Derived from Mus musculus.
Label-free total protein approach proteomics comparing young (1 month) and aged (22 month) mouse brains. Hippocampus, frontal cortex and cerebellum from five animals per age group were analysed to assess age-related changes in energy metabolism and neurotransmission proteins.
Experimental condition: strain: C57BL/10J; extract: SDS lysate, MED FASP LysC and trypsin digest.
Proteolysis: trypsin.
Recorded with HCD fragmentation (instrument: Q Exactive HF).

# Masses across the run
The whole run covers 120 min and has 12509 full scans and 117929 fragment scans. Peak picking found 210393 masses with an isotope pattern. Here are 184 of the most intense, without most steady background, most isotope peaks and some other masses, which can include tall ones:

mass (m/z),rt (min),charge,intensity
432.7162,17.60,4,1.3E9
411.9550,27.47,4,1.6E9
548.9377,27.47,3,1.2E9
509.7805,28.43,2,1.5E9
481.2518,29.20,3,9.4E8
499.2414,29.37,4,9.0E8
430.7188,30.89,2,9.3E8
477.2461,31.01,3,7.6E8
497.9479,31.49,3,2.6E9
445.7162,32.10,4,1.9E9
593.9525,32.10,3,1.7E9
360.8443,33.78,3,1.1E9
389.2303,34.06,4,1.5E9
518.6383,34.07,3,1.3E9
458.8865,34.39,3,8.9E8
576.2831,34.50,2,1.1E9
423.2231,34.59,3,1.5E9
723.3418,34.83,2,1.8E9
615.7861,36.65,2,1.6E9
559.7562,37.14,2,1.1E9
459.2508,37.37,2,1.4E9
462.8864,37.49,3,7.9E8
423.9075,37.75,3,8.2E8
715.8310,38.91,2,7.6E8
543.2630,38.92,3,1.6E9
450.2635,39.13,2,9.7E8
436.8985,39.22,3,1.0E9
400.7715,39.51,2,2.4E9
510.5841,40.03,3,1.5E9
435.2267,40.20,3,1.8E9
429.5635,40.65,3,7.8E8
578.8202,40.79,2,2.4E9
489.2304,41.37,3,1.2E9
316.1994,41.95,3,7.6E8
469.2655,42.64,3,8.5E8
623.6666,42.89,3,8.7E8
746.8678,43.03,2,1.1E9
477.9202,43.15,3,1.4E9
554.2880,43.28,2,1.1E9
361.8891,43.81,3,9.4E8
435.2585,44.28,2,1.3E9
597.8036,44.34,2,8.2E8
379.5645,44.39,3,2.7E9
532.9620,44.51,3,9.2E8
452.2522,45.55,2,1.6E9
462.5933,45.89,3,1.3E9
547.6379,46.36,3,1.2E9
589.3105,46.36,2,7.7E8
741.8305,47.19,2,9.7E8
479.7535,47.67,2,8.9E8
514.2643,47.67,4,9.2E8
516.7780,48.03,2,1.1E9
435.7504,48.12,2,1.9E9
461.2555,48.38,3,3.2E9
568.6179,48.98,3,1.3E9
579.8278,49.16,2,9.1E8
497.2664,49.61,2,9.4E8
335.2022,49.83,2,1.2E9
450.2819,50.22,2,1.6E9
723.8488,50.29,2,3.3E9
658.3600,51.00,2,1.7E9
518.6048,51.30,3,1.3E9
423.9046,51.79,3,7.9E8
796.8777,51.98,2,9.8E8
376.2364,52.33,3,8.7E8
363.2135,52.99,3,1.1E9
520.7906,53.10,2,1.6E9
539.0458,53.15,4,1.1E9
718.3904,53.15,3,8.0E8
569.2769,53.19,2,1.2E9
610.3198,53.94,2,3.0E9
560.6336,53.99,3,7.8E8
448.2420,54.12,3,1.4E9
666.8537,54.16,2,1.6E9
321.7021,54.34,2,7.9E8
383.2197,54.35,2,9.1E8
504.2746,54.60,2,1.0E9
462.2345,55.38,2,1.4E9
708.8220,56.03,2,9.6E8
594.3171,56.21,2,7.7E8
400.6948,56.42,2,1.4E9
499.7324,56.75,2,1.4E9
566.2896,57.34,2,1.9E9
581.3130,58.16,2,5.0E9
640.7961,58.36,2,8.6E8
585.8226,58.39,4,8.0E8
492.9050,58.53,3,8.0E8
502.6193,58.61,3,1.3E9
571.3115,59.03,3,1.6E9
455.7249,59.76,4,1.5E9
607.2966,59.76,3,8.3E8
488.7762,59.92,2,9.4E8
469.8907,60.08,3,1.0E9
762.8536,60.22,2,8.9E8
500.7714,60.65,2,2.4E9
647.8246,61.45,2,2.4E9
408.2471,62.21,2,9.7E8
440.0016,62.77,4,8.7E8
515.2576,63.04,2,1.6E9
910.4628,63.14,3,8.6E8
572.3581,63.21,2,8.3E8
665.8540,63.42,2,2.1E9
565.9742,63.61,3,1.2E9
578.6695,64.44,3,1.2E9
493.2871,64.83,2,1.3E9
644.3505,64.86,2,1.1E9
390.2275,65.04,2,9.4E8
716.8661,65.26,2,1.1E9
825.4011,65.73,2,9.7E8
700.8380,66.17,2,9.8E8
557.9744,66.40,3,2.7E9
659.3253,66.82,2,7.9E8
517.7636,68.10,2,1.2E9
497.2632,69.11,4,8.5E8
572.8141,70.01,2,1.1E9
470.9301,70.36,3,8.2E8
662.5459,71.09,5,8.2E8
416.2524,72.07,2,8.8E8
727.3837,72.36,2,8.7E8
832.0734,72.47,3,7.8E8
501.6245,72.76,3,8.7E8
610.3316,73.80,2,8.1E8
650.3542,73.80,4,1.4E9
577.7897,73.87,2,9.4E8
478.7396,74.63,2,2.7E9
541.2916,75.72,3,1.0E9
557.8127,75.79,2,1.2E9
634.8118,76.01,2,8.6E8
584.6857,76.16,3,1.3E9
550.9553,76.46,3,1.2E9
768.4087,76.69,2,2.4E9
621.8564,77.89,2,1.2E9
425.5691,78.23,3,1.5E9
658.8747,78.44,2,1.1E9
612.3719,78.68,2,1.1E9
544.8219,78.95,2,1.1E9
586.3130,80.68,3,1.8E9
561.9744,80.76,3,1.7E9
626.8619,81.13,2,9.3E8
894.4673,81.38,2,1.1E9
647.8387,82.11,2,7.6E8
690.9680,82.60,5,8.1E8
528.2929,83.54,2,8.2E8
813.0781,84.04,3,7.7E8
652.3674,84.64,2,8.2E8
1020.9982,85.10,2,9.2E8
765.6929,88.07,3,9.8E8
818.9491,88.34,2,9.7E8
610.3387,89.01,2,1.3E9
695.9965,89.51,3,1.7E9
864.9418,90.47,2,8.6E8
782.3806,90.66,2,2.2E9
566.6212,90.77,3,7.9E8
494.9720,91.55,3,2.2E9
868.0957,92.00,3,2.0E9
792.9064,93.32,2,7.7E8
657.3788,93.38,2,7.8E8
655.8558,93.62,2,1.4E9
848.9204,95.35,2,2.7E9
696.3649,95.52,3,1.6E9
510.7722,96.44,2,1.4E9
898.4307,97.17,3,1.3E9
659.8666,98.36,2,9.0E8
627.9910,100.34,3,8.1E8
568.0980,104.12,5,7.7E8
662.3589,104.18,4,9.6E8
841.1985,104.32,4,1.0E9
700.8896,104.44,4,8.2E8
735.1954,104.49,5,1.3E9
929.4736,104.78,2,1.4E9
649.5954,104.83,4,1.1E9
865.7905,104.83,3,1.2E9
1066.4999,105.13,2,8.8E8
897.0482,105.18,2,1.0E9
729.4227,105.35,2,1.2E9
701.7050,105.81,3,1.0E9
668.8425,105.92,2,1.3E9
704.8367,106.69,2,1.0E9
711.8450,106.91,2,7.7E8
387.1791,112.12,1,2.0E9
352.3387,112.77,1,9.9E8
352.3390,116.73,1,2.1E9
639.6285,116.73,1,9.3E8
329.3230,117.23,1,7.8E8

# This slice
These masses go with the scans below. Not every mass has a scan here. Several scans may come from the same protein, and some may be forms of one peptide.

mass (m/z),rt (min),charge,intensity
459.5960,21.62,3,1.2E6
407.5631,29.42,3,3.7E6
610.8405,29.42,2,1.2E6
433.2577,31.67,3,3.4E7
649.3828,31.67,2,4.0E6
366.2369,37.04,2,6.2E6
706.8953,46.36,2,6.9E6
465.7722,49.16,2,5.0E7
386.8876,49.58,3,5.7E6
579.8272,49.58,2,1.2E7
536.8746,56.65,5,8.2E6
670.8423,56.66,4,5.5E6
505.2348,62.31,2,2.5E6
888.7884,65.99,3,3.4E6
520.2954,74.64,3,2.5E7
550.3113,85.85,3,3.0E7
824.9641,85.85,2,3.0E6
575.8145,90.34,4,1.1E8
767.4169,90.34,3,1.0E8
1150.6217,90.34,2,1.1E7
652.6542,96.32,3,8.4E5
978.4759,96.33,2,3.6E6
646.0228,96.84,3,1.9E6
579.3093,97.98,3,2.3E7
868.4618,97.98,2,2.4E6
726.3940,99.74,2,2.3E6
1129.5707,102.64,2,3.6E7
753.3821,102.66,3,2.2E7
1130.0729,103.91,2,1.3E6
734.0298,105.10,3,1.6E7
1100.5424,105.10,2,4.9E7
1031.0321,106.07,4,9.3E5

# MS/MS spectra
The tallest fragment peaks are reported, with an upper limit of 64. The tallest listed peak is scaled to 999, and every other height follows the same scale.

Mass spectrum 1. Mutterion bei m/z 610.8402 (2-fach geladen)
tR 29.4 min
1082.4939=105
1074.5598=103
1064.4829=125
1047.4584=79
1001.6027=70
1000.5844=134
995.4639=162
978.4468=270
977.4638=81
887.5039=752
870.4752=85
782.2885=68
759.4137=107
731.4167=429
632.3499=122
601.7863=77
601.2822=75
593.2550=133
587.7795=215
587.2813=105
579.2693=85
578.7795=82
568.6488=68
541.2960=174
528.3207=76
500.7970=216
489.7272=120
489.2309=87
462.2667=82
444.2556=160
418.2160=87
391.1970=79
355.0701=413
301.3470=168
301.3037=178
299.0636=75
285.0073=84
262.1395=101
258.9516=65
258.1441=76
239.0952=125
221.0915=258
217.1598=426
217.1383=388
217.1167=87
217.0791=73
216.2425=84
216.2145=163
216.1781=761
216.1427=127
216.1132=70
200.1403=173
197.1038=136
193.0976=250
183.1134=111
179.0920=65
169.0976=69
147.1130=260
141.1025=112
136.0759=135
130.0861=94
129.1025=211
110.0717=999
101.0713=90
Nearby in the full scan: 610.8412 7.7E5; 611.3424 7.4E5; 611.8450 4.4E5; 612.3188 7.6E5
Proposed peptide: GYIGVVNRSQK (prob. 99%)
Assignments:
887.5039 → y8
731.4167 → y6
147.1130 → y1
221.0915 → b2
193.0976 → a2
500.7970 → y9^2
129.1025 → y1-H2O
444.2556 → y8^2
136.0759 → immonium Y
1000.5844 → y9
632.3499 → y5
1074.5598 → b10
130.0861 → y1-NH3
101.0713 → immonium Q
870.4752 → y8-NH3
391.1970 → b4
258.1441 → y2-NH3

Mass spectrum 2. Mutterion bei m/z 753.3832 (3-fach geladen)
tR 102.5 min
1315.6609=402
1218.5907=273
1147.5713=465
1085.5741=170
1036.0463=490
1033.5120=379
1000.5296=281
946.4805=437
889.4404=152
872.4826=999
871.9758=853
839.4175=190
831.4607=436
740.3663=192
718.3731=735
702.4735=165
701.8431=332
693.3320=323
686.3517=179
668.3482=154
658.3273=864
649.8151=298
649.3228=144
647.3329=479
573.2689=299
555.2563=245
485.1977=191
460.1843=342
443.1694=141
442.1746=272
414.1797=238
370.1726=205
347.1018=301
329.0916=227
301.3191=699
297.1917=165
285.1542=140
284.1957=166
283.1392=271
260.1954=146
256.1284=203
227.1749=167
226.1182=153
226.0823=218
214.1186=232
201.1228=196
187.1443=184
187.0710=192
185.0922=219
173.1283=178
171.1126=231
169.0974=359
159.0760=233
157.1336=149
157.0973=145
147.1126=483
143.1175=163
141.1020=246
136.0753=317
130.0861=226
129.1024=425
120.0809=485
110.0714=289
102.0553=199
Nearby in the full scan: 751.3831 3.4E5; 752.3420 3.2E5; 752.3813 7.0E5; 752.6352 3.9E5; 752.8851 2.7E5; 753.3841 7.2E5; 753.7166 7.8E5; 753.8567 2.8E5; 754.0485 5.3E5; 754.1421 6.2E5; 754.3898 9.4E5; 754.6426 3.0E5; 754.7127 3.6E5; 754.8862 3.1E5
Proposed peptide: ENCLILAVSPANSDLANSDALK (prob. 99%)
Assignments:
658.3273 → y13^2
718.3731 → y7
147.1126 → y1
647.3329 → y6
1147.5713 → y11
946.4805 → y9
831.4607 → y8
129.1024 → y1-H2O
1315.6609 → y13
1033.5120 → y10
169.0974 → int(PA)
460.1843 → b4
701.8431 → y14^2
693.3320 → y14-NH3^2
347.1018 → b3
573.2689 → b5
649.8151 → y13-NH3^2
1218.5907 → y12
442.1746 → b4-H2O
283.1392 → int(PAN)
141.1020 → int(PA-CO)
555.2563 → b5-H2O
159.0760 → int(DA-CO)
171.1126 → int(AV)
329.0916 → b3-H2O
130.0861 → y1-NH3
185.0922 → int(SP)
226.0823 → b2-H2O
370.1726 → int(SPAN)
256.1284 → int(SPA)
102.0553 → a1
187.0710 → int(DA)
740.3663 → b7-NH3
485.1977 → int(PANSD)
686.3517 → b6
227.1749 → int(LI)
284.1957 → int(LAV)
143.1175 → int(AV-CO)
668.3482 → b6-H2O
260.1954 → y2
157.0973 → int(SP-CO)
649.3228 → y13-H2O^2

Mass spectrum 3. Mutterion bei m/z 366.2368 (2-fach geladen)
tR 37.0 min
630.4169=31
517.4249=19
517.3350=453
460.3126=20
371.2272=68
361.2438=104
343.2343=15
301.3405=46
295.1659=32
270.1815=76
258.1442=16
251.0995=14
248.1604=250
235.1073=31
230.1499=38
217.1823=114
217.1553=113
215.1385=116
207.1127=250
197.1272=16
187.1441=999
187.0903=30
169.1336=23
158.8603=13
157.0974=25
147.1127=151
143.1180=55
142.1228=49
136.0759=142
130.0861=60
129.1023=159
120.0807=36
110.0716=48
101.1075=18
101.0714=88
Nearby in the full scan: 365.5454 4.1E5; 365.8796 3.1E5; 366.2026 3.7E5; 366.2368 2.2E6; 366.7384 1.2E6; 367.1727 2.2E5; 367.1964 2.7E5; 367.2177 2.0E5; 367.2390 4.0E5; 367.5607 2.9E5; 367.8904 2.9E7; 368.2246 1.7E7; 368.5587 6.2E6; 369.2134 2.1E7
Proposed peptide: TIGVITK (prob. 85%); TIGVLTK (prob. 10%)
Assignments, taking the likeliest candidate:
187.1441 → a2
517.3350 → y5
248.1604 → y2
129.1023 → y1-H2O
147.1127 → y1
215.1385 → b2
361.2438 → y3
270.1815 → int(IGV)
371.2272 → b4
130.0861 → y1-NH3
230.1499 → y2-H2O
630.4169 → y6
157.0974 → int(GV)
460.3126 → y4
101.1075 → immonium K
197.1272 → b2-H2O
343.2343 → y3-H2O

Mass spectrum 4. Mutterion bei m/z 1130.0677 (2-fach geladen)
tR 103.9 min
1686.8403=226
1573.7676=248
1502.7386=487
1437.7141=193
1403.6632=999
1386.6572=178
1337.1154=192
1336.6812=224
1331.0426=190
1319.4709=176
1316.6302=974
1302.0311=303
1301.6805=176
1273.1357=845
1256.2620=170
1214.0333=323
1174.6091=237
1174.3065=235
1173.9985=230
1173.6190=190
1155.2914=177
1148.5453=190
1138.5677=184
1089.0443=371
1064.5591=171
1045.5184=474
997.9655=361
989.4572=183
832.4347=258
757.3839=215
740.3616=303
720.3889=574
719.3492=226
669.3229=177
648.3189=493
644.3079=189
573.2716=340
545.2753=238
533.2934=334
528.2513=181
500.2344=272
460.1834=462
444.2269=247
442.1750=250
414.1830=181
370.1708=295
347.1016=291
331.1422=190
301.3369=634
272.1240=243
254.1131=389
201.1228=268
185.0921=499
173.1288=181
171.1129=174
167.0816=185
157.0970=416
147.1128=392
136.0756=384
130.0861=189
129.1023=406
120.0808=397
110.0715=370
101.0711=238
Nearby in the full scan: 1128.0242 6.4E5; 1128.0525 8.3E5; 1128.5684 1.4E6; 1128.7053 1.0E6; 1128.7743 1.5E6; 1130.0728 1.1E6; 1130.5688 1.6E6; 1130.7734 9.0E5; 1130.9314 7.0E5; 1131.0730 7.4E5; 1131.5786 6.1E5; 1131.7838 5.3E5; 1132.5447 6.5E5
Against scan 2, this peptide measures about 0.99 Da heavier. Recurring here: scan 2's b3, b4, b5 and y1. Shifted by that mass: that scan's y6 to 648.3189, y7 to 719.3492, y8 to 832.4347, y11 to 1148.5453, y13 to 1316.6302.
Proposed peptide: ENCLILAVSPANSDLAN(deam)SDALK (prob. 98%)
Assignments:
1403.6632 → y14
1316.6302 → y13
648.3189 → y6
1502.7386 → y15
460.1834 → b4
129.1023 → y1-H2O
147.1128 → y1
573.2716 → b5
533.2934 → y5
740.3616 → b7-NH3
370.1708 → int(SPAN)
347.1016 → b3
832.4347 → y8
442.1750 → b4-H2O
1573.7676 → y16
444.2269 → int(NCLI)
545.2753 → a5
1686.8403 → y17
719.3492 → y7
757.3839 → b7
1148.5453 → y11
331.1422 → int(NCL)
130.0861 → y1-NH3
1386.6572 → y14-NH3
669.3229 → b6-NH3

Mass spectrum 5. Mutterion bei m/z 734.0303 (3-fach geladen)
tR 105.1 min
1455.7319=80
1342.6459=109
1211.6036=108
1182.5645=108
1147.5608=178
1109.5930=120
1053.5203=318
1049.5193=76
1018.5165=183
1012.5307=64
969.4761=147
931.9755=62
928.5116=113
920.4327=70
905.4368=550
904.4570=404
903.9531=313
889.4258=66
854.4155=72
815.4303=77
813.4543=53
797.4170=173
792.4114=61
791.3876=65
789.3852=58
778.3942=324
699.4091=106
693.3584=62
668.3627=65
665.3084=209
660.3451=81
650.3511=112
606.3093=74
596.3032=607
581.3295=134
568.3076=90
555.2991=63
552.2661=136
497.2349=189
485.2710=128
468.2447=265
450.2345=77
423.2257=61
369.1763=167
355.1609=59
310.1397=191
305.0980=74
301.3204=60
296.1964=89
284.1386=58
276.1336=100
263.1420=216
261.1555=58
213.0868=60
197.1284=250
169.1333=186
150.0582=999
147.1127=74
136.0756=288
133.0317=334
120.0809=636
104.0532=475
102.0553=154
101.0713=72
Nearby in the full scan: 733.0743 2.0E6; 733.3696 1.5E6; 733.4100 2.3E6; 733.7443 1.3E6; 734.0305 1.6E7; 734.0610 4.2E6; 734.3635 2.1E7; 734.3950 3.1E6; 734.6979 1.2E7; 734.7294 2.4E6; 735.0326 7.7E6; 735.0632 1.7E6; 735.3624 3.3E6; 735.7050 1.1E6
Proposed peptide: VPVGDQPPDIEFQIRDMLM (prob. 98%)
Assignments:
150.0582 → y1
120.0809 → immonium F
596.3032 → b6
905.4368 → b9
104.0532 → immonium M
904.4570 → b16^2 iso1
778.3942 → y6
1053.5203 → y8
903.9531 → b16^2
468.2447 → b5
197.1284 → b2
263.1420 → y2
665.3084 → y5
310.1397 → int(PPD)
497.2349 → int(PVGDQ)
169.1333 → a2
1018.5165 → b10
1147.5608 → b11
369.1763 → int(PVGD)
102.0553 → immonium E
969.4761 → b17^2
552.2661 → int(PPDIE)
1182.5645 → y9
276.1336 → int(FQ)
568.3076 → a6
296.1964 → b3
450.2345 → b5-H2O
101.0713 → immonium Q
889.4258 → y7-NH3
693.3584 → b7
423.2257 → int(PPDI)
213.0868 → int(PD)

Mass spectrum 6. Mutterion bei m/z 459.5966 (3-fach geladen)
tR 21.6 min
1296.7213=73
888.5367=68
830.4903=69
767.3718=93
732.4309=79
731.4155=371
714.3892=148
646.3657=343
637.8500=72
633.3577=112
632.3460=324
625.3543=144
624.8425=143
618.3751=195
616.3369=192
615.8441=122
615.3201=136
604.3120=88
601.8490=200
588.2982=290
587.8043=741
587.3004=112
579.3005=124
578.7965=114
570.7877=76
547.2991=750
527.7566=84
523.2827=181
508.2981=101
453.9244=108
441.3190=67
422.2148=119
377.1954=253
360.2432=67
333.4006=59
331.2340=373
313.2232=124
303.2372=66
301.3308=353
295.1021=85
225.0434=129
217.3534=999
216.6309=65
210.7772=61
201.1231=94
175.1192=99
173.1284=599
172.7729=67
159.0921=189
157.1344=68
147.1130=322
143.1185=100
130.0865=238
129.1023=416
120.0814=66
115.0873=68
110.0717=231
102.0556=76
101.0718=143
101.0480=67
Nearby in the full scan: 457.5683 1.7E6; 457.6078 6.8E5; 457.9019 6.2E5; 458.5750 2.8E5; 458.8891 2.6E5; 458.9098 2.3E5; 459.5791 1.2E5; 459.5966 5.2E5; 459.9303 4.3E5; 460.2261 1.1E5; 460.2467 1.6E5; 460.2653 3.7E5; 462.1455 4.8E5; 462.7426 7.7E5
Compared with scan 1, the neutral mass is about 156.10 Da heavier. Recurring here: scan 1's y1, y5 and y6. Moved by the same mass: that scan's b2 to 377.1954 (b3 here), b4 to 547.2991 (b5 here).
Proposed peptide: RGYIGVVNRSQK (prob. 99%)
Assignments:
547.2991 → b5
129.1023 → y1-H2O
731.4155 → y6
646.3657 → b6
632.3460 → y5
147.1130 → y1
377.1954 → b3
130.0865 → y1-NH3
618.3751 → a6
714.3892 → y6-NH3
101.0718 → immonium Q
615.3201 → y5-NH3
615.8441 → b11^2
453.9244 → precursor-NH3^3
508.2981 → b9^2
830.4903 → y7

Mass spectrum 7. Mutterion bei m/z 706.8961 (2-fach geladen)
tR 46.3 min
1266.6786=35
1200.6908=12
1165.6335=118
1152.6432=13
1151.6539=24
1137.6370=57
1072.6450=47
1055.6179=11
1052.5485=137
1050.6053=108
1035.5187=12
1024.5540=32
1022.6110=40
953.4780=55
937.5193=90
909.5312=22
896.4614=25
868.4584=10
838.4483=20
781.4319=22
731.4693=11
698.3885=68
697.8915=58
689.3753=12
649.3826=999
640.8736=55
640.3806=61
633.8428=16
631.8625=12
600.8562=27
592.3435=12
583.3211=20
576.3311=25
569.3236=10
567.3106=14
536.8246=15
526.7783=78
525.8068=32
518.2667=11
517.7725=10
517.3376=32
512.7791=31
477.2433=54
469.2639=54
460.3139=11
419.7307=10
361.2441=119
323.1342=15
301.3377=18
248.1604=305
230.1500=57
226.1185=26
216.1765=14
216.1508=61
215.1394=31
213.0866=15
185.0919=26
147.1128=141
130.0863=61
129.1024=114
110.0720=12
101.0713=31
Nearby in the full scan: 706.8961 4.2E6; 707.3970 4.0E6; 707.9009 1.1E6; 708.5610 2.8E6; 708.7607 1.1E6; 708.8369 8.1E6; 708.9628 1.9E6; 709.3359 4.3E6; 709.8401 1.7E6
Compared with scan 3, the neutral mass is about 681.32 Da heavier. The peaks in common include that scan's y1, y2, y3, y4 and y5. Shifted by that mass: that scan's b2 to 896.4614 (b8 here), b4 to 1052.5485 (b10 here).
Proposed peptide: DPQGQRTIGVITK (prob. 99%)
Assignments:
649.3826 → y12^2
248.1604 → y2
147.1128 → y1
1052.5485 → b10
361.2441 → y3
1165.6335 → b11
129.1024 → y1-H2O
526.7783 → b10^2
698.3885 → precursor-NH3^2
130.0863 → y1-NH3
640.3806 → y12-H2O^2
697.8915 → precursor-H2O^2
1137.6370 → a11
230.1500 → y2-H2O
953.4780 → b9
640.8736 → y12-NH3^2
477.2433 → b9^2
1072.6450 → y10
1266.6786 → b12
517.3376 → y5
1024.5540 → a10
101.0713 → immonium Q
215.1394 → int(TI)
600.8562 → y11^2
185.0919 → a2
226.1185 → int(PQ)
896.4614 → b8
583.3211 → b11^2
633.8428 → b12^2
323.1342 → b3-H2O
213.0866 → b2
536.8246 → y10^2
592.3435 → y11-NH3^2
1035.5187 → b10-NH3
1055.6179 → y10-NH3
518.2667 → b10-NH3^2
460.3139 → y4
731.4693 → y7
517.7725 → b10-H2O^2
868.4584 → a8

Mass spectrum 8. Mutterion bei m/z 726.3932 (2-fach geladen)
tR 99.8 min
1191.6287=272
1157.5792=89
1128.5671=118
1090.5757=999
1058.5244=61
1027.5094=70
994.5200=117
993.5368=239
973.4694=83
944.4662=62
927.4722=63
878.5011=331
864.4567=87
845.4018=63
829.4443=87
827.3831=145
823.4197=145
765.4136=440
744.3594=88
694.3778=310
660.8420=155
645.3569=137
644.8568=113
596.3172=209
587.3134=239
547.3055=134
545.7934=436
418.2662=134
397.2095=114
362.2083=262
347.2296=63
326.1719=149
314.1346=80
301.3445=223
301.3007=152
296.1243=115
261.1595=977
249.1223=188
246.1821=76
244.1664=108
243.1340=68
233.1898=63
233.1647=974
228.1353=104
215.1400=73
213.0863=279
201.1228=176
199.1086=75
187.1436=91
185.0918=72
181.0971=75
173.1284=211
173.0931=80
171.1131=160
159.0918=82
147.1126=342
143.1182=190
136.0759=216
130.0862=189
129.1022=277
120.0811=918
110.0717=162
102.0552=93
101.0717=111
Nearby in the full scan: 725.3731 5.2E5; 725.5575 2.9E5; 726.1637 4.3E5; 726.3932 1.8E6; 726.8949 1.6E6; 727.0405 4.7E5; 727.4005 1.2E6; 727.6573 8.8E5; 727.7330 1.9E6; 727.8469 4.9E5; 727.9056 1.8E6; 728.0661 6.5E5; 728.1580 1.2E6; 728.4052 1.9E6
Proposed peptide: LFTPDLAFEATVK (prob. 99%)
Assignments:
1090.5757 → y10
261.1595 → b2
233.1647 → a2
120.0811 → immonium F
765.4136 → y7
545.7934 → y10^2
147.1126 → y1
878.5011 → y8
694.3778 → y6
213.0863 → int(PD)
129.1022 → y1-H2O
1191.6287 → y11
362.2083 → b3
587.3134 → y11-H2O^2
993.5368 → y9
173.1284 → int(TV-CO)
596.3172 → y11^2
130.0862 → y1-NH3
249.1223 → int(FT)
201.1228 → int(TV)
171.1131 → int(TP-CO)
660.8420 → y12-H2O^2
326.1719 → int(PDL)
418.2662 → y4
547.3055 → y5
296.1243 → int(TPD-H2O)
397.2095 → int(PDLA)
102.0552 → immonium E
173.0931 → int(AT)
314.1346 → int(TPD)
246.1821 → y2
181.0971 → int(TP-H2O)
199.1086 → int(TP)
185.0918 → int(PD-CO)
347.2296 → y3

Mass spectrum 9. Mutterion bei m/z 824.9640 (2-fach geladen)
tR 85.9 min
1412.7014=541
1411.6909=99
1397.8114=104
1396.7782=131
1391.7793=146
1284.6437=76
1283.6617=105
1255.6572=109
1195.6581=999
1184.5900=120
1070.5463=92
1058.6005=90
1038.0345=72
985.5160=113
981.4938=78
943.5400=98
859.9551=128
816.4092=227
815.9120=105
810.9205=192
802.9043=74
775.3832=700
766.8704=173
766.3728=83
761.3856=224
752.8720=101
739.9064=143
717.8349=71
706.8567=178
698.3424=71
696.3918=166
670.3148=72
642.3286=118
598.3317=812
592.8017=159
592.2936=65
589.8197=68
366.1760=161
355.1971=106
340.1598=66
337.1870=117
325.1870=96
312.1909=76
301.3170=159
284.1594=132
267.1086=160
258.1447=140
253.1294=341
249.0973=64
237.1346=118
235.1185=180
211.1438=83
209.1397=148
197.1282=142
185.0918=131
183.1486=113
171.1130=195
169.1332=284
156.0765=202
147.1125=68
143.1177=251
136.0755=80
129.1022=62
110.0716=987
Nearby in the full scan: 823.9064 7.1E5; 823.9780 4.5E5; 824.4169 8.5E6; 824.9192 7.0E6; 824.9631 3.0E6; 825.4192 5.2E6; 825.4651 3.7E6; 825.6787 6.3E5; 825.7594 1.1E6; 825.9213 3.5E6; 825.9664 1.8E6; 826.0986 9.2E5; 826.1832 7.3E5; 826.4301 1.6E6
Proposed peptide: GISPVPINLRVYSPH (prob. 99%)
Assignments:
1195.6581 → y10
110.0716 → immonium H
598.3317 → y10^2
253.1294 → y2
169.1332 → int(PV-CO)
143.1177 → a2
156.0765 → y1
171.1130 → b2
235.1185 → y2-H2O
696.3918 → y12^2
1391.7793 → y12
739.9064 → y13^2
197.1282 → int(PV)
258.1447 → b3
284.1594 → int(SPV)
185.0918 → int(SP)
1396.7782 → b13
337.1870 → b4-H2O
985.5160 → y8
183.1486 → int(PI-CO)
355.1971 → b4
325.1870 → int(PIN)
211.1438 → int(PI)
136.0755 → immonium Y
589.8197 → y10-NH3^2
340.1598 → y3

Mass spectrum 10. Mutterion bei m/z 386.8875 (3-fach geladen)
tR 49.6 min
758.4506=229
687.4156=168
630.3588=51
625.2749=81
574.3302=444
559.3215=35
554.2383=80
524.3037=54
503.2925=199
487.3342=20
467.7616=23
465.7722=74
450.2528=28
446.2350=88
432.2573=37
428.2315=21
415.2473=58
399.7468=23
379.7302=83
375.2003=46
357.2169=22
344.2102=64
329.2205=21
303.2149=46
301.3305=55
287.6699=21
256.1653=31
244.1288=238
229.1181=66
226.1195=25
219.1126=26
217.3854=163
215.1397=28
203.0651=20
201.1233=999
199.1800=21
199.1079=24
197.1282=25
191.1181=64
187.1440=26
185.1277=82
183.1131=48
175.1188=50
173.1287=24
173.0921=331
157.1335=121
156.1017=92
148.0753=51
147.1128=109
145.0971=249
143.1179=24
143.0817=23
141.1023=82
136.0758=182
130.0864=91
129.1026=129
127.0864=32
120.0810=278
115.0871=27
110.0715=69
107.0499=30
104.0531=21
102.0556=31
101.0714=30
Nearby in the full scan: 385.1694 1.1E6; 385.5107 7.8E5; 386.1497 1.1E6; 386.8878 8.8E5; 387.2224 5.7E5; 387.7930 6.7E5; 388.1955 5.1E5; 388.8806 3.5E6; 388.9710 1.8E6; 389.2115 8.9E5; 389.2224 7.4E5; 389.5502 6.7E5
Proposed peptide: DITAALAAERK (prob. 99%)
Assignments:
201.1233 → a2
574.3302 → y5
173.0921 → int(TA)
145.0971 → int(TA-CO)
244.1288 → int(TAA)
758.4506 → y7
503.2925 → y4
687.4156 → y6
129.1026 → y1-H2O
157.1335 → int(AL-CO)
147.1128 → y1
130.0864 → y1-NH3
379.7302 → y7^2
185.1277 → int(AL)
465.7722 → y9^2
229.1181 → b2
344.2102 → y6^2
415.2473 → y8^2
303.2149 → y2
432.2573 → y3
256.1653 → int(AAL)
102.0556 → immonium E
215.1397 → int(IT)
115.0871 → int(AA-CO)
187.1440 → int(IT-CO)
226.1195 → int(TAA-H2O)
197.1282 → int(IT-H2O)
143.0817 → int(AA)
287.6699 → y5^2

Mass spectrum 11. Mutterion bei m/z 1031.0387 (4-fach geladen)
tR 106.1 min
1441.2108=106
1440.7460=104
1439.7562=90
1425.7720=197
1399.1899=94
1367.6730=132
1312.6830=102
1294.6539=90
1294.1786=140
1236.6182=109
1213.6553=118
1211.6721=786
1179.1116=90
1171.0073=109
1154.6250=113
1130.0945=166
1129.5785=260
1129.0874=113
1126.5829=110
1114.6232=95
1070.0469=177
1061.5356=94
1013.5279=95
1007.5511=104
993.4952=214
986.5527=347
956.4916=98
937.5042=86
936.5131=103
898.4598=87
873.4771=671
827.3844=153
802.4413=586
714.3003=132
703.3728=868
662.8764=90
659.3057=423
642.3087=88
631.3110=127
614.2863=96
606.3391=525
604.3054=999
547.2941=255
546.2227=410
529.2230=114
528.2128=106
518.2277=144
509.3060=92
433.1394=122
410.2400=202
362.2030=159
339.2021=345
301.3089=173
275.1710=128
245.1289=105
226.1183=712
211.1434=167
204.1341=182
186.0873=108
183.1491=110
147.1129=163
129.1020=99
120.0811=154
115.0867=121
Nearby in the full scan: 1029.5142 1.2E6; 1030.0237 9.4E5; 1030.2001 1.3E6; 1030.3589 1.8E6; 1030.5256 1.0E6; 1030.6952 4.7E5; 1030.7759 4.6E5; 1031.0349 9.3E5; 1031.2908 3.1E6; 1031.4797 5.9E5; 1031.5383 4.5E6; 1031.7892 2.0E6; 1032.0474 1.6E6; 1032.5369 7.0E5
Proposed peptide: GMEDLIPLVNRLQDAFSAIGQNADLDLPQIAVVGGQSAGK (prob. 90%)
Assignments:
604.3054 → y7
703.3728 → y8
1211.6721 → y13
226.1183 → int(PQ)
873.4771 → y10
802.4413 → y9
606.3391 → y13^2
659.3057 → b6
546.2227 → b5
986.5527 → y11
339.2021 → int(LPQ)
410.2400 → int(PQIA)
204.1341 → y2
211.1434 → int(IP)
147.1129 → y1
362.2030 → y4
120.0811 → immonium F
518.2277 → a5
275.1710 → y3
631.3110 → a6
433.1394 → b4
183.1491 → int(IP-CO)
186.0873 → int(GQ)
528.2128 → b5-H2O
129.1020 → y1-H2O
1114.6232 → y12
1399.1899 → b26^2
509.3060 → int(PQIAV)
662.8764 → y14^2
898.4598 → b16-NH3^2

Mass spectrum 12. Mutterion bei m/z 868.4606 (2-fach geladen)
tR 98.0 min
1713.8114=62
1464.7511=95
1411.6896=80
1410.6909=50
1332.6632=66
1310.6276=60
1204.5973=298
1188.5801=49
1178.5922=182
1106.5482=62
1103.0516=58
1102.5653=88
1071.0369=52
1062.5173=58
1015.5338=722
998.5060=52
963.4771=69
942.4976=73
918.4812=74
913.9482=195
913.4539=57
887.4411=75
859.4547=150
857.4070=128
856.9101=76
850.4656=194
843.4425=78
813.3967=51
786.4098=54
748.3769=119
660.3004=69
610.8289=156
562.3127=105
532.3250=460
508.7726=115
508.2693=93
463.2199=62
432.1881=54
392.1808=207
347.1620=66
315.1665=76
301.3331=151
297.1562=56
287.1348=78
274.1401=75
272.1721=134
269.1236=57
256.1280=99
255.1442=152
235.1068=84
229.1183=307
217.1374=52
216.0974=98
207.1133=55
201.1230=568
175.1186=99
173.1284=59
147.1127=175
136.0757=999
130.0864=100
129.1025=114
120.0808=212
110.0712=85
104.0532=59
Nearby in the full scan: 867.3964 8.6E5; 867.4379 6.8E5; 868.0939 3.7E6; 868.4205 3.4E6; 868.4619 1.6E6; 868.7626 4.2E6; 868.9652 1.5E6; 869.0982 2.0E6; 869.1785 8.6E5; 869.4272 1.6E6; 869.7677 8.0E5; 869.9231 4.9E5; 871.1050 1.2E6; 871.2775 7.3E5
Proposed peptide: SSVLENFVGRDFLPR (prob. 90%)
Assignments:
532.3250 → y4
1204.5973 → b11
120.0808 → immonium F
610.8289 → y10^2
255.1442 → y2-NH3
859.4547 → precursor-H2O^2
272.1721 → y2
256.1280 → b3-H2O
175.1186 → y1
1464.7511 → b13
843.4425 → y7-NH3
274.1401 → b3
1332.6632 → y11-NH3
Another precursor seems to contribute: DLYANTVLSGGTTMYPGIADRMQK (3+, m/z 868.09): y1 147.1127, b2 229.1183, b3 392.1808, b4 463.2199, y4 562.3127, y6 748.3769, y8 918.4812, y9 1015.5338, y10 1178.5922, y12 1410.6909

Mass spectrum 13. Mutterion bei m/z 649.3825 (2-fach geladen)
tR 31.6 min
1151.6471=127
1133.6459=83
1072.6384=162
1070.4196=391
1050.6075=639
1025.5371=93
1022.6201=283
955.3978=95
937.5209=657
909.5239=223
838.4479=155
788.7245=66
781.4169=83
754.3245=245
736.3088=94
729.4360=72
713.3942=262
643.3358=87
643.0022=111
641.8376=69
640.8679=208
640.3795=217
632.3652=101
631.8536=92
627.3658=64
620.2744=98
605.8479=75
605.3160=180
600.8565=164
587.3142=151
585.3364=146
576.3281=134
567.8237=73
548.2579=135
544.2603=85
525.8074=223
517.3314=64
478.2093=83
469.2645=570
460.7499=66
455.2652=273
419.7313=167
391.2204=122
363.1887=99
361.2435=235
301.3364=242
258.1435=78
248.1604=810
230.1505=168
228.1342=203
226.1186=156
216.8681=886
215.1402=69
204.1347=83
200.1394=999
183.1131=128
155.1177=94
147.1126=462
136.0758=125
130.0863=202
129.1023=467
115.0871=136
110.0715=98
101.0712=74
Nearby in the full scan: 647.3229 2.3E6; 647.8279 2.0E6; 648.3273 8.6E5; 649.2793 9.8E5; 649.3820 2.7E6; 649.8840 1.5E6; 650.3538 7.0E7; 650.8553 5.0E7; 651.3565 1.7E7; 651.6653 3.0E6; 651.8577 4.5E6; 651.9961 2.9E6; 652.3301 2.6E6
Relative to scan 7, this peptide measures about 115.03 Da lighter. The peaks in common include scan 7's y1, y2, y3, y5, y10 and y11^2. Shifted by that mass, divided by the ion's charge: that scan's b9 to 838.4479 (b8 here), b9^2 to 419.7313 (b8^2 here), b10 to 937.5209 (b9 here), b10^2 to 469.2645 (b9^2 here), b11 to 1050.6075 (b10 here).
Proposed peptide: PQGQRTIGVITK (prob. 99%)
Assignments:
248.1604 → y2
937.5209 → b9
1050.6075 → b10
469.2645 → b9^2
129.1023 → y1-H2O
147.1126 → y1
361.2435 → y3
525.8074 → b10^2
909.5239 → a9
640.3795 → precursor-H2O^2
640.8679 → precursor-NH3^2
130.0863 → y1-NH3
230.1505 → y2-H2O
419.7313 → b8^2
600.8565 → y11^2
1072.6384 → y10
226.1186 → b2
838.4479 → b8
576.3281 → b11^2
1151.6471 → b11
391.2204 → b7^2
1133.6459 → b11-H2O
101.0712 → immonium Q
567.8237 → b11-NH3^2
215.1402 → int(TI)
460.7499 → b9-NH3^2
517.3314 → y5

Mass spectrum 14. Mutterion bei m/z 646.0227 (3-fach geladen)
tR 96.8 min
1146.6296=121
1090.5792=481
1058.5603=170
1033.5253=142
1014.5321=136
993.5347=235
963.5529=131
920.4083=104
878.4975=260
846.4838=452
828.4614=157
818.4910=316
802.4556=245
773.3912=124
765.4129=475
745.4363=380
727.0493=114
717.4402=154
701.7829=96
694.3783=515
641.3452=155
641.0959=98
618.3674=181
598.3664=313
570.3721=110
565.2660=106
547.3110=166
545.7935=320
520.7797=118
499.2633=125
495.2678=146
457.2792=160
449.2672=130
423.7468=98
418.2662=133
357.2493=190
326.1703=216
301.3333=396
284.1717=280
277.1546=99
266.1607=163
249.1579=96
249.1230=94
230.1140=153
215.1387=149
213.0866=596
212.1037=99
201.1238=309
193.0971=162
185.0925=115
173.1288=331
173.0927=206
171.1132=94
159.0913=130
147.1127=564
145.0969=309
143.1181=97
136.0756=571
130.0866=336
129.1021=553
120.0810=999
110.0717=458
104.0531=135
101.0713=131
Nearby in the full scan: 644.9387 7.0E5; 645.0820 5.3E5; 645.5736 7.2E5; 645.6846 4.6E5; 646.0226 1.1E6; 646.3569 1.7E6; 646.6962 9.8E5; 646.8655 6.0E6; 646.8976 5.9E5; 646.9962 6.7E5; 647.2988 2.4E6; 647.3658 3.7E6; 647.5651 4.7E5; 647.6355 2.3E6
Compared with scan 8, the neutral mass is about 484.27 Da heavier. The peaks in common include scan 8's y4, y5, y6, y7, y8, y9, y10 and y10^2. Shifted by that mass: scan 8's b2 to 745.4363 (b7 here), b3 to 846.4838 (b8 here).
Proposed peptide: GIRTGLFTPDLAFEATVK (prob. 99%)
Assignments:
120.0810 → immonium F
213.0866 → int(PD)
147.1127 → y1
129.1021 → y1-H2O
694.3783 → y6
1090.5792 → y10
765.4129 → y7
846.4838 → b8
745.4363 → b7
130.0866 → y1-NH3
545.7935 → y10^2
818.4910 → a8
598.3664 → b6
145.0969 → int(AT-CO)
201.1238 → y4-NH3^2
878.4975 → y8
993.5347 → y9
326.1703 → int(PDL)
173.0927 → int(AT)
1058.5603 → b10
547.3110 → y5
717.4402 → a7
418.2662 → y4
520.7797 → b10-H2O^2
185.0925 → int(PD-CO)
570.3721 → a6
423.7468 → b8^2
143.1181 → a2
171.1132 → b2
249.1230 → int(FT)

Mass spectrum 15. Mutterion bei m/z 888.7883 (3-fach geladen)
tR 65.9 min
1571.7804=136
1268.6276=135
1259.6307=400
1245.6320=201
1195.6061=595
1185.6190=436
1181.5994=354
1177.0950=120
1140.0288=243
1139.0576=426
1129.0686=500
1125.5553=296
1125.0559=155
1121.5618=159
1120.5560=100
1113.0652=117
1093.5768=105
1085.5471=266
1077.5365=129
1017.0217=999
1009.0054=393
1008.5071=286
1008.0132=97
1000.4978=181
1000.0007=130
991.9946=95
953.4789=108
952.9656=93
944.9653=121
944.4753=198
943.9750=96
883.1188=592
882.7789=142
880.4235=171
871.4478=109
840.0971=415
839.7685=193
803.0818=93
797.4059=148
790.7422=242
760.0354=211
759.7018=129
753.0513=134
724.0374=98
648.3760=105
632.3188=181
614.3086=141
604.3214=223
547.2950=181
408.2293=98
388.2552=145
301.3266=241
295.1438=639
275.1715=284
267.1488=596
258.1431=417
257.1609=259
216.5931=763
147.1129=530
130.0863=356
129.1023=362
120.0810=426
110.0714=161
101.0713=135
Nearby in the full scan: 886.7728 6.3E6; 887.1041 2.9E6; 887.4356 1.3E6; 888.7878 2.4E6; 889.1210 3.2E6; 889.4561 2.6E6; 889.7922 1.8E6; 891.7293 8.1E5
Proposed peptide: FFLSHPSYRHLADRMGTPYLQK (prob. 90%)
Assignments:
1017.0217 → y17^2
295.1438 → b2
267.1488 → a2
1195.6061 → b20^2
883.1188 → precursor-NH3^3
147.1129 → y1
1129.0686 → y19^2
1185.6190 → y20^2
120.0810 → immonium F
1139.0576 → b19^2
258.1431 → y2-NH3
840.0971 → y21^3 iso1
1259.6307 → b21^2
1009.0054 → b17^2
129.1023 → y1-H2O
130.0863 → y1-NH3
1008.5071 → y17-NH3^2
275.1715 → y2
1085.5471 → y18^2
257.1609 → y2-H2O
790.7422 → y20^3
604.3214 → a5
839.7685 → y21^3
547.2950 → y9^2
632.3188 → b5
1000.4978 → b17-NH3^2
110.0714 → immonium H
388.2552 → y3
882.7789 → precursor-H2O^3
614.3086 → b5-H2O
1571.7804 → b13
101.0713 → immonium Q
753.0513 → y19^3
1000.0007 → b17-H2O^2
1177.0950 → y20-NH3^2
648.3760 → y5
1093.5768 → y9
1120.5560 → y19-NH3^2
408.2293 → b3
1008.0132 → y17-H2O^2

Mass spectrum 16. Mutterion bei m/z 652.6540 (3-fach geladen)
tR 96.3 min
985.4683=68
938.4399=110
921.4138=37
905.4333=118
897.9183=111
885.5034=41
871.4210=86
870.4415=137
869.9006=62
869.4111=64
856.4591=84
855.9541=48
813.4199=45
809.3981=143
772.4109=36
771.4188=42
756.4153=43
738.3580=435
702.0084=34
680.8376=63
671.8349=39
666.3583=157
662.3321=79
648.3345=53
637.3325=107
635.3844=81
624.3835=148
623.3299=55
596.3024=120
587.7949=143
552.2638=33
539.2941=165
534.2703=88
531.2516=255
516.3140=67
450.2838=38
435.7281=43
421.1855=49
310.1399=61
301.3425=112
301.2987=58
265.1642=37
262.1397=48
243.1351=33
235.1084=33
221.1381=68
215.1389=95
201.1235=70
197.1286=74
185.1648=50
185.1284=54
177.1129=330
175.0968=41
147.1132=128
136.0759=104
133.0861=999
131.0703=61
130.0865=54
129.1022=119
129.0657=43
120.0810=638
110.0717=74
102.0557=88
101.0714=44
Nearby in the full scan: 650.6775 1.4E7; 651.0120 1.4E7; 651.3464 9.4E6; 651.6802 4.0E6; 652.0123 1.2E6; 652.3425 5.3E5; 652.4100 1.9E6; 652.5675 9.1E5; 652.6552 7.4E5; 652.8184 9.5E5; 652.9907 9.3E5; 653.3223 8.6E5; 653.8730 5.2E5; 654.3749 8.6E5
Relative to scan 5, this peptide measures about 244.13 Da lighter. Recurring here: scan 5's b2, b6 and b9. Moved by the same mass: scan 5's y5 to 421.1855 (y3 here), y6 to 534.2703 (y4 here), y8 to 809.3981 (y6 here), y9 to 938.4399 (y7 here).
Proposed peptide: VPVGDQPPDIEFQIRDM (prob. 99%)
Assignments:
120.0810 → immonium F
809.3981 → y6
596.3024 → b6
905.4333 → b9
938.4399 → y7
534.2703 → y4
102.0557 → immonium E
871.4210 → y15-H2O^2
662.3321 → y5
197.1286 → b2
680.8376 → y11^2
310.1399 → int(PPD)
421.1855 → y3
101.0714 → immonium Q
671.8349 → y11-H2O^2
921.4138 → y7-NH3
552.2638 → int(PPDIE)

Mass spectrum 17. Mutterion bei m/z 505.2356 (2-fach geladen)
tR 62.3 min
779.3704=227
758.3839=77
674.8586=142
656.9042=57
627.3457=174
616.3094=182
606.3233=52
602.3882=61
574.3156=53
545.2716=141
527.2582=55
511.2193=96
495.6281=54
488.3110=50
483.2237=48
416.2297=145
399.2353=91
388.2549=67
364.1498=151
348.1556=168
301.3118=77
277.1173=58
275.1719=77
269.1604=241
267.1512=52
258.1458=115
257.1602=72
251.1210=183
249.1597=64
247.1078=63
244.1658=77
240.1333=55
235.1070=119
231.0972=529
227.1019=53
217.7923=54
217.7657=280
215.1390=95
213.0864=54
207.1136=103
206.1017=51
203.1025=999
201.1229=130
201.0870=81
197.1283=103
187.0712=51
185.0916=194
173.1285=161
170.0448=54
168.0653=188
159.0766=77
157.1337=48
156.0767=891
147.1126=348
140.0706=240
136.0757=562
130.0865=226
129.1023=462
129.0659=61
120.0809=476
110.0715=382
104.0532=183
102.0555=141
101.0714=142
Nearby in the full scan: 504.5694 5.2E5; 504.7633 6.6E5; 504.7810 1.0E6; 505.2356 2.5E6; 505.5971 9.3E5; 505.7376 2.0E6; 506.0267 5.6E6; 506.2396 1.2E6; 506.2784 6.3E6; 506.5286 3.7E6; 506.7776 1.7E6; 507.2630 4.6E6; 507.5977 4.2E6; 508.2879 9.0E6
Proposed peptide: TEYAEFLH (prob. 99%)
Assignments:
203.1025 → a2
156.0767 → y1
136.0757 → immonium Y
231.0972 → b2
120.0809 → immonium F
110.0715 → immonium H
269.1604 → y2
779.3704 → y6
616.3094 → y5
348.1556 → int(AEF)
364.1498 → int(EYA)
416.2297 → y3
102.0555 → immonium E
545.2716 → y4
235.1070 → int(YA)
207.1136 → int(YA-CO)
511.2193 → int(YAEF)
201.0870 → int(AE)
277.1173 → int(EF)
527.2582 → y4-H2O
213.0864 → b2-H2O

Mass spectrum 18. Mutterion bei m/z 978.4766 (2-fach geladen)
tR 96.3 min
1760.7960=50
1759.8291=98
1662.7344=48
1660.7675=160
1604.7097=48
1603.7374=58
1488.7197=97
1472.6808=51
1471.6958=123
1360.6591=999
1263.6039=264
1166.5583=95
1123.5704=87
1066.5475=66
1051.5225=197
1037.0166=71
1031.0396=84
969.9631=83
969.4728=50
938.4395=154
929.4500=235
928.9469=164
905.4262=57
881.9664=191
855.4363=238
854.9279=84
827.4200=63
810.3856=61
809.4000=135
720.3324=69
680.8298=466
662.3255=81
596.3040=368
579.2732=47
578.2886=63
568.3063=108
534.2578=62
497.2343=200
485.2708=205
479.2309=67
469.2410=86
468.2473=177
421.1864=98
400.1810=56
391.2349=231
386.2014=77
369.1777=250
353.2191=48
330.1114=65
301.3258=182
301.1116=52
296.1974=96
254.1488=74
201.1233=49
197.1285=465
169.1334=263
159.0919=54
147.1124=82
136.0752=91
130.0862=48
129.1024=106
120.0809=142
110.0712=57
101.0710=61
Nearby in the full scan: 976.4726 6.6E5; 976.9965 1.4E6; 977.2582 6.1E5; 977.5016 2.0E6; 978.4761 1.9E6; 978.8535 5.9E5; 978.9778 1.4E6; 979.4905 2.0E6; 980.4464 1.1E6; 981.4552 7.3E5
Same neutral mass as scan 16, in a different charge state and at about the same time. Shared peaks include scan 16's b2, b6, b9, y3, y5, y6, y7 and y11^2.
Proposed peptide: VPVGDQPPDIEFQIRDM (prob. 99%)
Assignments:
1360.6591 → y11
680.8298 → y11^2
197.1285 → b2
596.3040 → b6
1263.6039 → y10
169.1334 → a2
369.1777 → int(PVGD)
929.4500 → y16^2 iso1
497.2343 → int(PVGDQ)
1051.5225 → y8
468.2473 → b5
928.9469 → y16^2
1660.7675 → y14
938.4395 → y7
120.0809 → immonium F
809.4000 → y6
1471.6958 → y12-NH3
568.3063 → a6
421.1864 → y3
1759.8291 → y15
1488.7197 → y12
296.1974 → b3
1166.5583 → y9
969.9631 → precursor-NH3^2
662.3255 → y5
254.1488 → int(PVG)
578.2886 → b6-H2O
101.0710 → immonium Q
1603.7374 → y13
905.4262 → b9
400.1810 → int(VGDQ)
301.1116 → int(GDQ)
969.4728 → precursor-H2O^2
353.2191 → b4
579.2732 → b6-NH3

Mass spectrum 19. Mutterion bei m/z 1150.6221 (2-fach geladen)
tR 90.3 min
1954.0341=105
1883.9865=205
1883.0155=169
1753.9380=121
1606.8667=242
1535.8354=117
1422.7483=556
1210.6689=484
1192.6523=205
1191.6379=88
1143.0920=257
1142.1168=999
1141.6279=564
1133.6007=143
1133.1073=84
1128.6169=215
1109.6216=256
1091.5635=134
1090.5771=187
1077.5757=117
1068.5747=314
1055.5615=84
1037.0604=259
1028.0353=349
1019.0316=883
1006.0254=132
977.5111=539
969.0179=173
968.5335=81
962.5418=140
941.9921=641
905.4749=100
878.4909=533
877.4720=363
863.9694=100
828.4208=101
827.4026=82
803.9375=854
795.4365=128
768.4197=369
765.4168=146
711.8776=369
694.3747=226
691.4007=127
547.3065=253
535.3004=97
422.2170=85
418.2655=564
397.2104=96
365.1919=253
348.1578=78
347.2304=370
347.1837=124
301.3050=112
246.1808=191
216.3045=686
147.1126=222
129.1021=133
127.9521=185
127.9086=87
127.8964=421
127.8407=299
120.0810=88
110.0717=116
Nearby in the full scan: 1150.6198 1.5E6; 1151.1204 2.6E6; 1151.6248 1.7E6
Compared with scan 14, this peptide measures about 364.18 Da heavier. Shared peaks include that scan's y1, y4, y5, y6, y7, y8 and y10. Moved by the same mass: scan 14's b2 to 535.3004 (b5 here), b6 to 962.5418 (b9 here), b7 to 1109.6216 (b10 here), b8 to 1210.6689 (b11 here), b10 to 1422.7483 (b13 here).
Proposed peptide: NIHGIRTGLFTPDLAFEATVK (prob. 99%)
Assignments:
1142.1168 → precursor-NH3^2
1019.0316 → b19-H2O^2
803.9375 → b15^2
941.9921 → b17^2
1141.6279 → precursor-H2O^2
418.2655 → y4
1422.7483 → b13
977.5111 → b18^2
878.4909 → y8
1210.6689 → b11
347.2304 → y3
768.4197 → b14^2
711.8776 → b13^2
877.4720 → b16^2
1028.0353 → b19^2
1068.5747 → b20-H2O^2
1037.0604 → y19^2
1109.6216 → b10
365.1919 → b3
547.3065 → y5
1606.8667 → b15
694.3747 → y6
147.1126 → y1
1192.6523 → b11-H2O
246.1808 → y2
1090.5771 → y10
765.4168 → y7
962.5418 → b9
129.1021 → y1-H2O
691.4007 → b6
347.1837 → b3-H2O
1753.9380 → b16
1077.5757 → b20^2
1535.8354 → b14
110.0717 → immonium H
1954.0341 → b18
535.3004 → b5
397.2104 → int(PDLA)
120.0810 → immonium F
1191.6379 → y11
422.2170 → b4
968.5335 → y18^2
348.1578 → int(AFE)

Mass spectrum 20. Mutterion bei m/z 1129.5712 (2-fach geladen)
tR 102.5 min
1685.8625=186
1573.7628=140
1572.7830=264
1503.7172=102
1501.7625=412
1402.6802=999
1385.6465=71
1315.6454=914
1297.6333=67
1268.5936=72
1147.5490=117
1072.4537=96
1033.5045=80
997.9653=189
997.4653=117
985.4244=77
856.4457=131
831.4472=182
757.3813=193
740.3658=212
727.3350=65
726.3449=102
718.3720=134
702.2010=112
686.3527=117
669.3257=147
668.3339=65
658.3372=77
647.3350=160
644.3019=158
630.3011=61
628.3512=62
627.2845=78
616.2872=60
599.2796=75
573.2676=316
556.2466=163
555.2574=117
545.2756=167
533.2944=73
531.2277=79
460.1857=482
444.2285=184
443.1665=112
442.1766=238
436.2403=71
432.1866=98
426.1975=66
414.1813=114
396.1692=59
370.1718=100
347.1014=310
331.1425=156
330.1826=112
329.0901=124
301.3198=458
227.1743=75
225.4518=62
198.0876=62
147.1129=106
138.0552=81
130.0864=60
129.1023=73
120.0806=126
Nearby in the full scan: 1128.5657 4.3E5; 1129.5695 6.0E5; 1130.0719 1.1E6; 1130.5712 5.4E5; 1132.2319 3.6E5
The same neutral mass as scan 2, at another charge and at about the same time. The peaks in common include that scan's y1, y6, y7, y8, y10, y11, y13 and y13^2.
Proposed peptide: ENCLILAVSPANSDLANSDALK (prob. 99%)
Assignments:
1402.6802 → y14
1315.6454 → y13
460.1857 → b4
1501.7625 → y15
573.2676 → b5
347.1014 → b3
1572.7830 → y16
442.1766 → b4-H2O
740.3658 → b7-NH3
757.3813 → b7
1685.8625 → y17
444.2285 → int(NCLI)
831.4472 → y8
545.2756 → a5
556.2466 → b5-NH3
647.3350 → y6
331.1425 → int(NCL)
669.3257 → b6-NH3
718.3720 → y7
856.4457 → b8
329.0901 → b3-H2O
686.3527 → b6
1147.5490 → y11
555.2574 → b5-H2O
443.1665 → b4-NH3
330.1826 → int(CLI)
147.1129 → y1
370.1718 → int(SPAN)
1033.5045 → y10
658.3372 → y13^2
227.1743 → int(LI)
129.1023 → y1-H2O
533.2944 → y5
1385.6465 → y14-NH3
1297.6333 → y13-H2O
668.3339 → b6-H2O
630.3011 → y6-NH3
130.0864 → y1-NH3

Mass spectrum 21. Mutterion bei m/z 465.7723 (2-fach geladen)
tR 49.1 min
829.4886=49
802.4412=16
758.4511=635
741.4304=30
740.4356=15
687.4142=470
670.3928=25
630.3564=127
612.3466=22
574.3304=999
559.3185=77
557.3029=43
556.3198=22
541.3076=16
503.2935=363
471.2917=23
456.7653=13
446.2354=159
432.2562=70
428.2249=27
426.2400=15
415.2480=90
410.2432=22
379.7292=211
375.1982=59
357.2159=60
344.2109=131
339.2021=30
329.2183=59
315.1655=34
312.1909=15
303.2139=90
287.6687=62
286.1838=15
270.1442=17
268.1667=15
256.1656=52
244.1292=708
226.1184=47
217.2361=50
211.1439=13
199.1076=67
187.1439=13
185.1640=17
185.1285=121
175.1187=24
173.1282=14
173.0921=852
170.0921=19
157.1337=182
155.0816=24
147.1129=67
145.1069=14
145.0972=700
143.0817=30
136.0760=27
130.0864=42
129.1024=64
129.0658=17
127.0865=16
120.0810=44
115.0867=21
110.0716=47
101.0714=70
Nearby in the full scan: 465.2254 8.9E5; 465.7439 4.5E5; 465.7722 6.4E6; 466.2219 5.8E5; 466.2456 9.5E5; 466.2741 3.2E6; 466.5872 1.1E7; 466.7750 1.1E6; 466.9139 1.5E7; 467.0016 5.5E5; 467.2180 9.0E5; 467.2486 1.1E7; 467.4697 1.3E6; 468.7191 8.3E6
Relative to scan 10, this peptide measures about 228.11 Da lighter. Shared peaks include that scan's y4, y5, y5^2, y6, y6^2, y7, y7^2 and y8^2.
Proposed peptide: TAALAAERK (prob. 99%)
Assignments:
574.3304 → y5
173.0921 → b2
244.1292 → b3
145.0972 → a2
758.4511 → y7
687.4142 → y6
503.2935 → y4
379.7292 → y7^2
157.1337 → int(AL-CO)
344.2109 → y6^2
185.1285 → int(AL)
303.2139 → y2
415.2480 → y8^2
432.2562 → y3
147.1129 → y1
129.1024 → y1-H2O
287.6687 → y5^2
357.2159 → b4
329.2183 → a4
256.1656 → int(AAL)
829.4886 → y8
226.1184 → b3-H2O
557.3029 → y5-NH3
130.0864 → y1-NH3
143.0817 → int(AA)
339.2021 → b4-H2O
741.4304 → y7-NH3
428.2249 → int(AAER)
670.3928 → y6-NH3
155.0816 → b2-H2O
410.2432 → b5-H2O
556.3198 → y5-H2O
115.0867 → int(AA-CO)
740.4356 → y7-H2O
286.1838 → y2-NH3
456.7653 → precursor-H2O^2

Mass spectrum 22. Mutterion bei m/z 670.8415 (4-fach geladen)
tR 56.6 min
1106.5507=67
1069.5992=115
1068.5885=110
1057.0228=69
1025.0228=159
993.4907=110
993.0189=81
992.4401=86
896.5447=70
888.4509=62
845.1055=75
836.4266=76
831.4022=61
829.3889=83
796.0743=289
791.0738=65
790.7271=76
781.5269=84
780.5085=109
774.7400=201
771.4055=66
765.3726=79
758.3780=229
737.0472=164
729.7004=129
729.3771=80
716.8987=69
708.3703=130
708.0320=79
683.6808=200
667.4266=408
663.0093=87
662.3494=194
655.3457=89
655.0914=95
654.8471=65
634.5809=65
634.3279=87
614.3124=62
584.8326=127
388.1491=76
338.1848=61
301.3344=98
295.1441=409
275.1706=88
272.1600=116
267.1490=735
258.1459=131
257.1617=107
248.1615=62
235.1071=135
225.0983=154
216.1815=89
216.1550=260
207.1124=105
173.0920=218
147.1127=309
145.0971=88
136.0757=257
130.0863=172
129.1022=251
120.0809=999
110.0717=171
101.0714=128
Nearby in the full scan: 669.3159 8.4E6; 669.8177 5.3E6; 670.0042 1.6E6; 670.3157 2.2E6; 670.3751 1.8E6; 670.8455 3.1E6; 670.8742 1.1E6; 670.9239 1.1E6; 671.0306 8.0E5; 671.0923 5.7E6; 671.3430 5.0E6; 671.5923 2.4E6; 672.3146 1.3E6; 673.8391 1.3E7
Relative to scan 15, the neutral mass is about 15.99 Da heavier. Recurring here: scan 15's b2, y1 and y2. Shifted by that mass, divided by the ion's charge: scan 15's y17^2 to 1025.0228, y19^3 to 758.3780, y20^3 to 796.0743, y21^3 to 845.1055.
Proposed peptide: FFLSHPSYRHLADRM(ox)GTPYLQK (prob. 90%)
Assignments:
120.0809 → immonium F
267.1490 → a2
295.1441 → b2
147.1127 → y1
796.0743 → y20^3
136.0757 → immonium Y
129.1022 → y1-H2O
758.3780 → y19^3
683.6808 → y17^3
130.0863 → y1-NH3
110.0717 → immonium H
1025.0228 → y17^2
225.0983 → int(SH)
258.1459 → y2-NH3
101.0714 → immonium Q
257.1617 → y2-H2O
275.1706 → y2
993.0189 → y17-CH4SO^2
729.3771 → b6
845.1055 → y21^3
1057.0228 → b18-NH3^2
614.3124 → b5-H2O
338.1848 → int(LSH)

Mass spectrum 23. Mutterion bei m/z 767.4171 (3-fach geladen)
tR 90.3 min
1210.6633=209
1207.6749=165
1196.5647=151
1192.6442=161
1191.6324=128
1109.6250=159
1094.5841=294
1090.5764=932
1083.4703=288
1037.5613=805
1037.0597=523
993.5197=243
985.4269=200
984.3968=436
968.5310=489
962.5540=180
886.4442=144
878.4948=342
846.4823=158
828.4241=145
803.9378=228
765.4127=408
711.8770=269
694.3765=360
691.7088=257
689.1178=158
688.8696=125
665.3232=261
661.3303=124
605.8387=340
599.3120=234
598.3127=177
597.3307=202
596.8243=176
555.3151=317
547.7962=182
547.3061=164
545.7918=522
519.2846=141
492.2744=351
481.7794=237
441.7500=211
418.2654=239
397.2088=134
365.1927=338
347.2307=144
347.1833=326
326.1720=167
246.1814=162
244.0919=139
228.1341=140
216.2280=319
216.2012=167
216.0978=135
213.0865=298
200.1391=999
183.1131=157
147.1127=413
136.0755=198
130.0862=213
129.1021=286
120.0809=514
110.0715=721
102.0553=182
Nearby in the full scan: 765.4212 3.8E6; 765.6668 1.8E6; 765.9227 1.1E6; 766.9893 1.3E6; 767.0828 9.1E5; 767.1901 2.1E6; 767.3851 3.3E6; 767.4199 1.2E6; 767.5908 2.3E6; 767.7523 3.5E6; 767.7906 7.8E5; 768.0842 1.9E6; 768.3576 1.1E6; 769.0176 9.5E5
The same neutral mass as scan 19, at another charge and at about the same time. Shared peaks include scan 19's y5, y6, y7, y8, y10, y11, y18^2 and y19^2.
Proposed peptide: NIHGIRTGLFTPDLAFEATVK (prob. 99%)
Assignments:
200.1391 → a2
1090.5764 → y10
110.0715 → immonium H
1037.0597 → y19^2
545.7918 → y10^2
120.0809 → immonium F
968.5310 → y18^2
147.1127 → y1
765.4127 → y7
694.3765 → y6
878.4948 → y8
605.8387 → b11^2
365.1927 → b3
347.1833 → b3-H2O
555.3151 → b10^2
213.0865 → int(PD)
129.1021 → y1-H2O
711.8770 → b13^2
691.7088 → y19^3
993.5197 → y9
418.2654 → y4
481.7794 → b9^2
803.9378 → b15^2
130.0862 → y1-NH3
1210.6633 → b11
102.0553 → immonium E
962.5540 → b9
326.1720 → int(PDL)
547.3061 → y5
246.1814 → y2
1192.6442 → y11 iso1
1109.6250 → b10
347.2307 → y3
228.1341 → b2
397.2088 → int(PDLA)
1191.6324 → y11
661.3303 → y12-NH3^2
Another precursor seems to contribute: YRYQDEEVLPPEHISPQVTNEVLGPELVHVSEK (5+, m/z 766.99): y5 599.3120, y9 1037.5613, b8 1083.4703, y10 1094.5841, b9 1196.5647, y11 1207.6749

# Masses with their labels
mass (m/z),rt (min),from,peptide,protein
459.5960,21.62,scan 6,RGYIGVVNRSQK,Dnm1 (or a close relative)
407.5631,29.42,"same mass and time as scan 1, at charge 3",GYIGVVNRSQK,Dnm1 (or a close relative)
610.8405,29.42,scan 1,GYIGVVNRSQK,Dnm1 (or a close relative)
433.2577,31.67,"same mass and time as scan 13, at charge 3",PQGQRTIGVITK,Dnm1
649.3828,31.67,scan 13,PQGQRTIGVITK,Dnm1
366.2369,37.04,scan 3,TIGVITK,Dnm1 (or a close relative)
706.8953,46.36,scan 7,DPQGQRTIGVITK,Dnm1
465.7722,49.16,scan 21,TAALAAERK,Dnm1
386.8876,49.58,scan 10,DITAALAAERK,Dnm1
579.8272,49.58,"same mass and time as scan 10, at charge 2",DITAALAAERK,Dnm1
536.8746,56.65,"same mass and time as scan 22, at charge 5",FFLSHPSYRHLADRM(ox)GTPYLQK,Dnm1
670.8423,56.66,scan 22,FFLSHPSYRHLADRM(ox)GTPYLQK,Dnm1
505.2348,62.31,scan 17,TEYAEFLH,Dnm1 (or a close relative)
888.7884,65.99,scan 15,FFLSHPSYRHLADRMGTPYLQK,Dnm1
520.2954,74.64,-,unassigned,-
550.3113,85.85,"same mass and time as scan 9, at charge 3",GISPVPINLRVYSPH,Dnm1 (or a close relative)
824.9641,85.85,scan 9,GISPVPINLRVYSPH,Dnm1 (or a close relative)
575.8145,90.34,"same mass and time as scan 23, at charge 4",NIHGIRTGLFTPDLAFEATVK,a variant or close relative of Dnm1
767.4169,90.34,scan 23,NIHGIRTGLFTPDLAFEATVK,a variant or close relative of Dnm1
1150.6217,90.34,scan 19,NIHGIRTGLFTPDLAFEATVK,a variant or close relative of Dnm1
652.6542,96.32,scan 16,VPVGDQPPDIEFQIRDM,Dnm1
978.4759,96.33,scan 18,VPVGDQPPDIEFQIRDM,Dnm1
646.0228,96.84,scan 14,GIRTGLFTPDLAFEATVK,a variant or close relative of Dnm1
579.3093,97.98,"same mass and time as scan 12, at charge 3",SSVLENFVGRDFLPR,Dnm1 (or a close relative)
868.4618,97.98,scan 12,SSVLENFVGRDFLPR,Dnm1 (or a close relative)
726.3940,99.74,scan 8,LFTPDLAFEATVK,a variant or close relative of Dnm1
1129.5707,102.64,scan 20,ENCLILAVSPANSDLANSDALK,Dnm1
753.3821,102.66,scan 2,ENCLILAVSPANSDLANSDALK,Dnm1
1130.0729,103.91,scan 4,ENCLILAVSPANSDLAN(deam)SDALK,Dnm1
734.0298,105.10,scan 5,VPVGDQPPDIEFQIRDMLM,Dnm1
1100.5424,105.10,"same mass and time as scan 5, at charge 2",VPVGDQPPDIEFQIRDMLM,Dnm1
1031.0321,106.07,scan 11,GMEDLIPLVNRLQDAFSAIGQNADLDLPQIAVVGGQSAGK,Dnm1

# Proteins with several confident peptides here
- Scans 1, 2, 3, 4, 5, 6, 7, 8, 9, 10, 11, 12, 13, 14, 15, 16, 17, 18, 19, 20, 21, 22 and 23: 18 peptides of Dynamin-1 (Dnm1, P39053) or of its close relatives.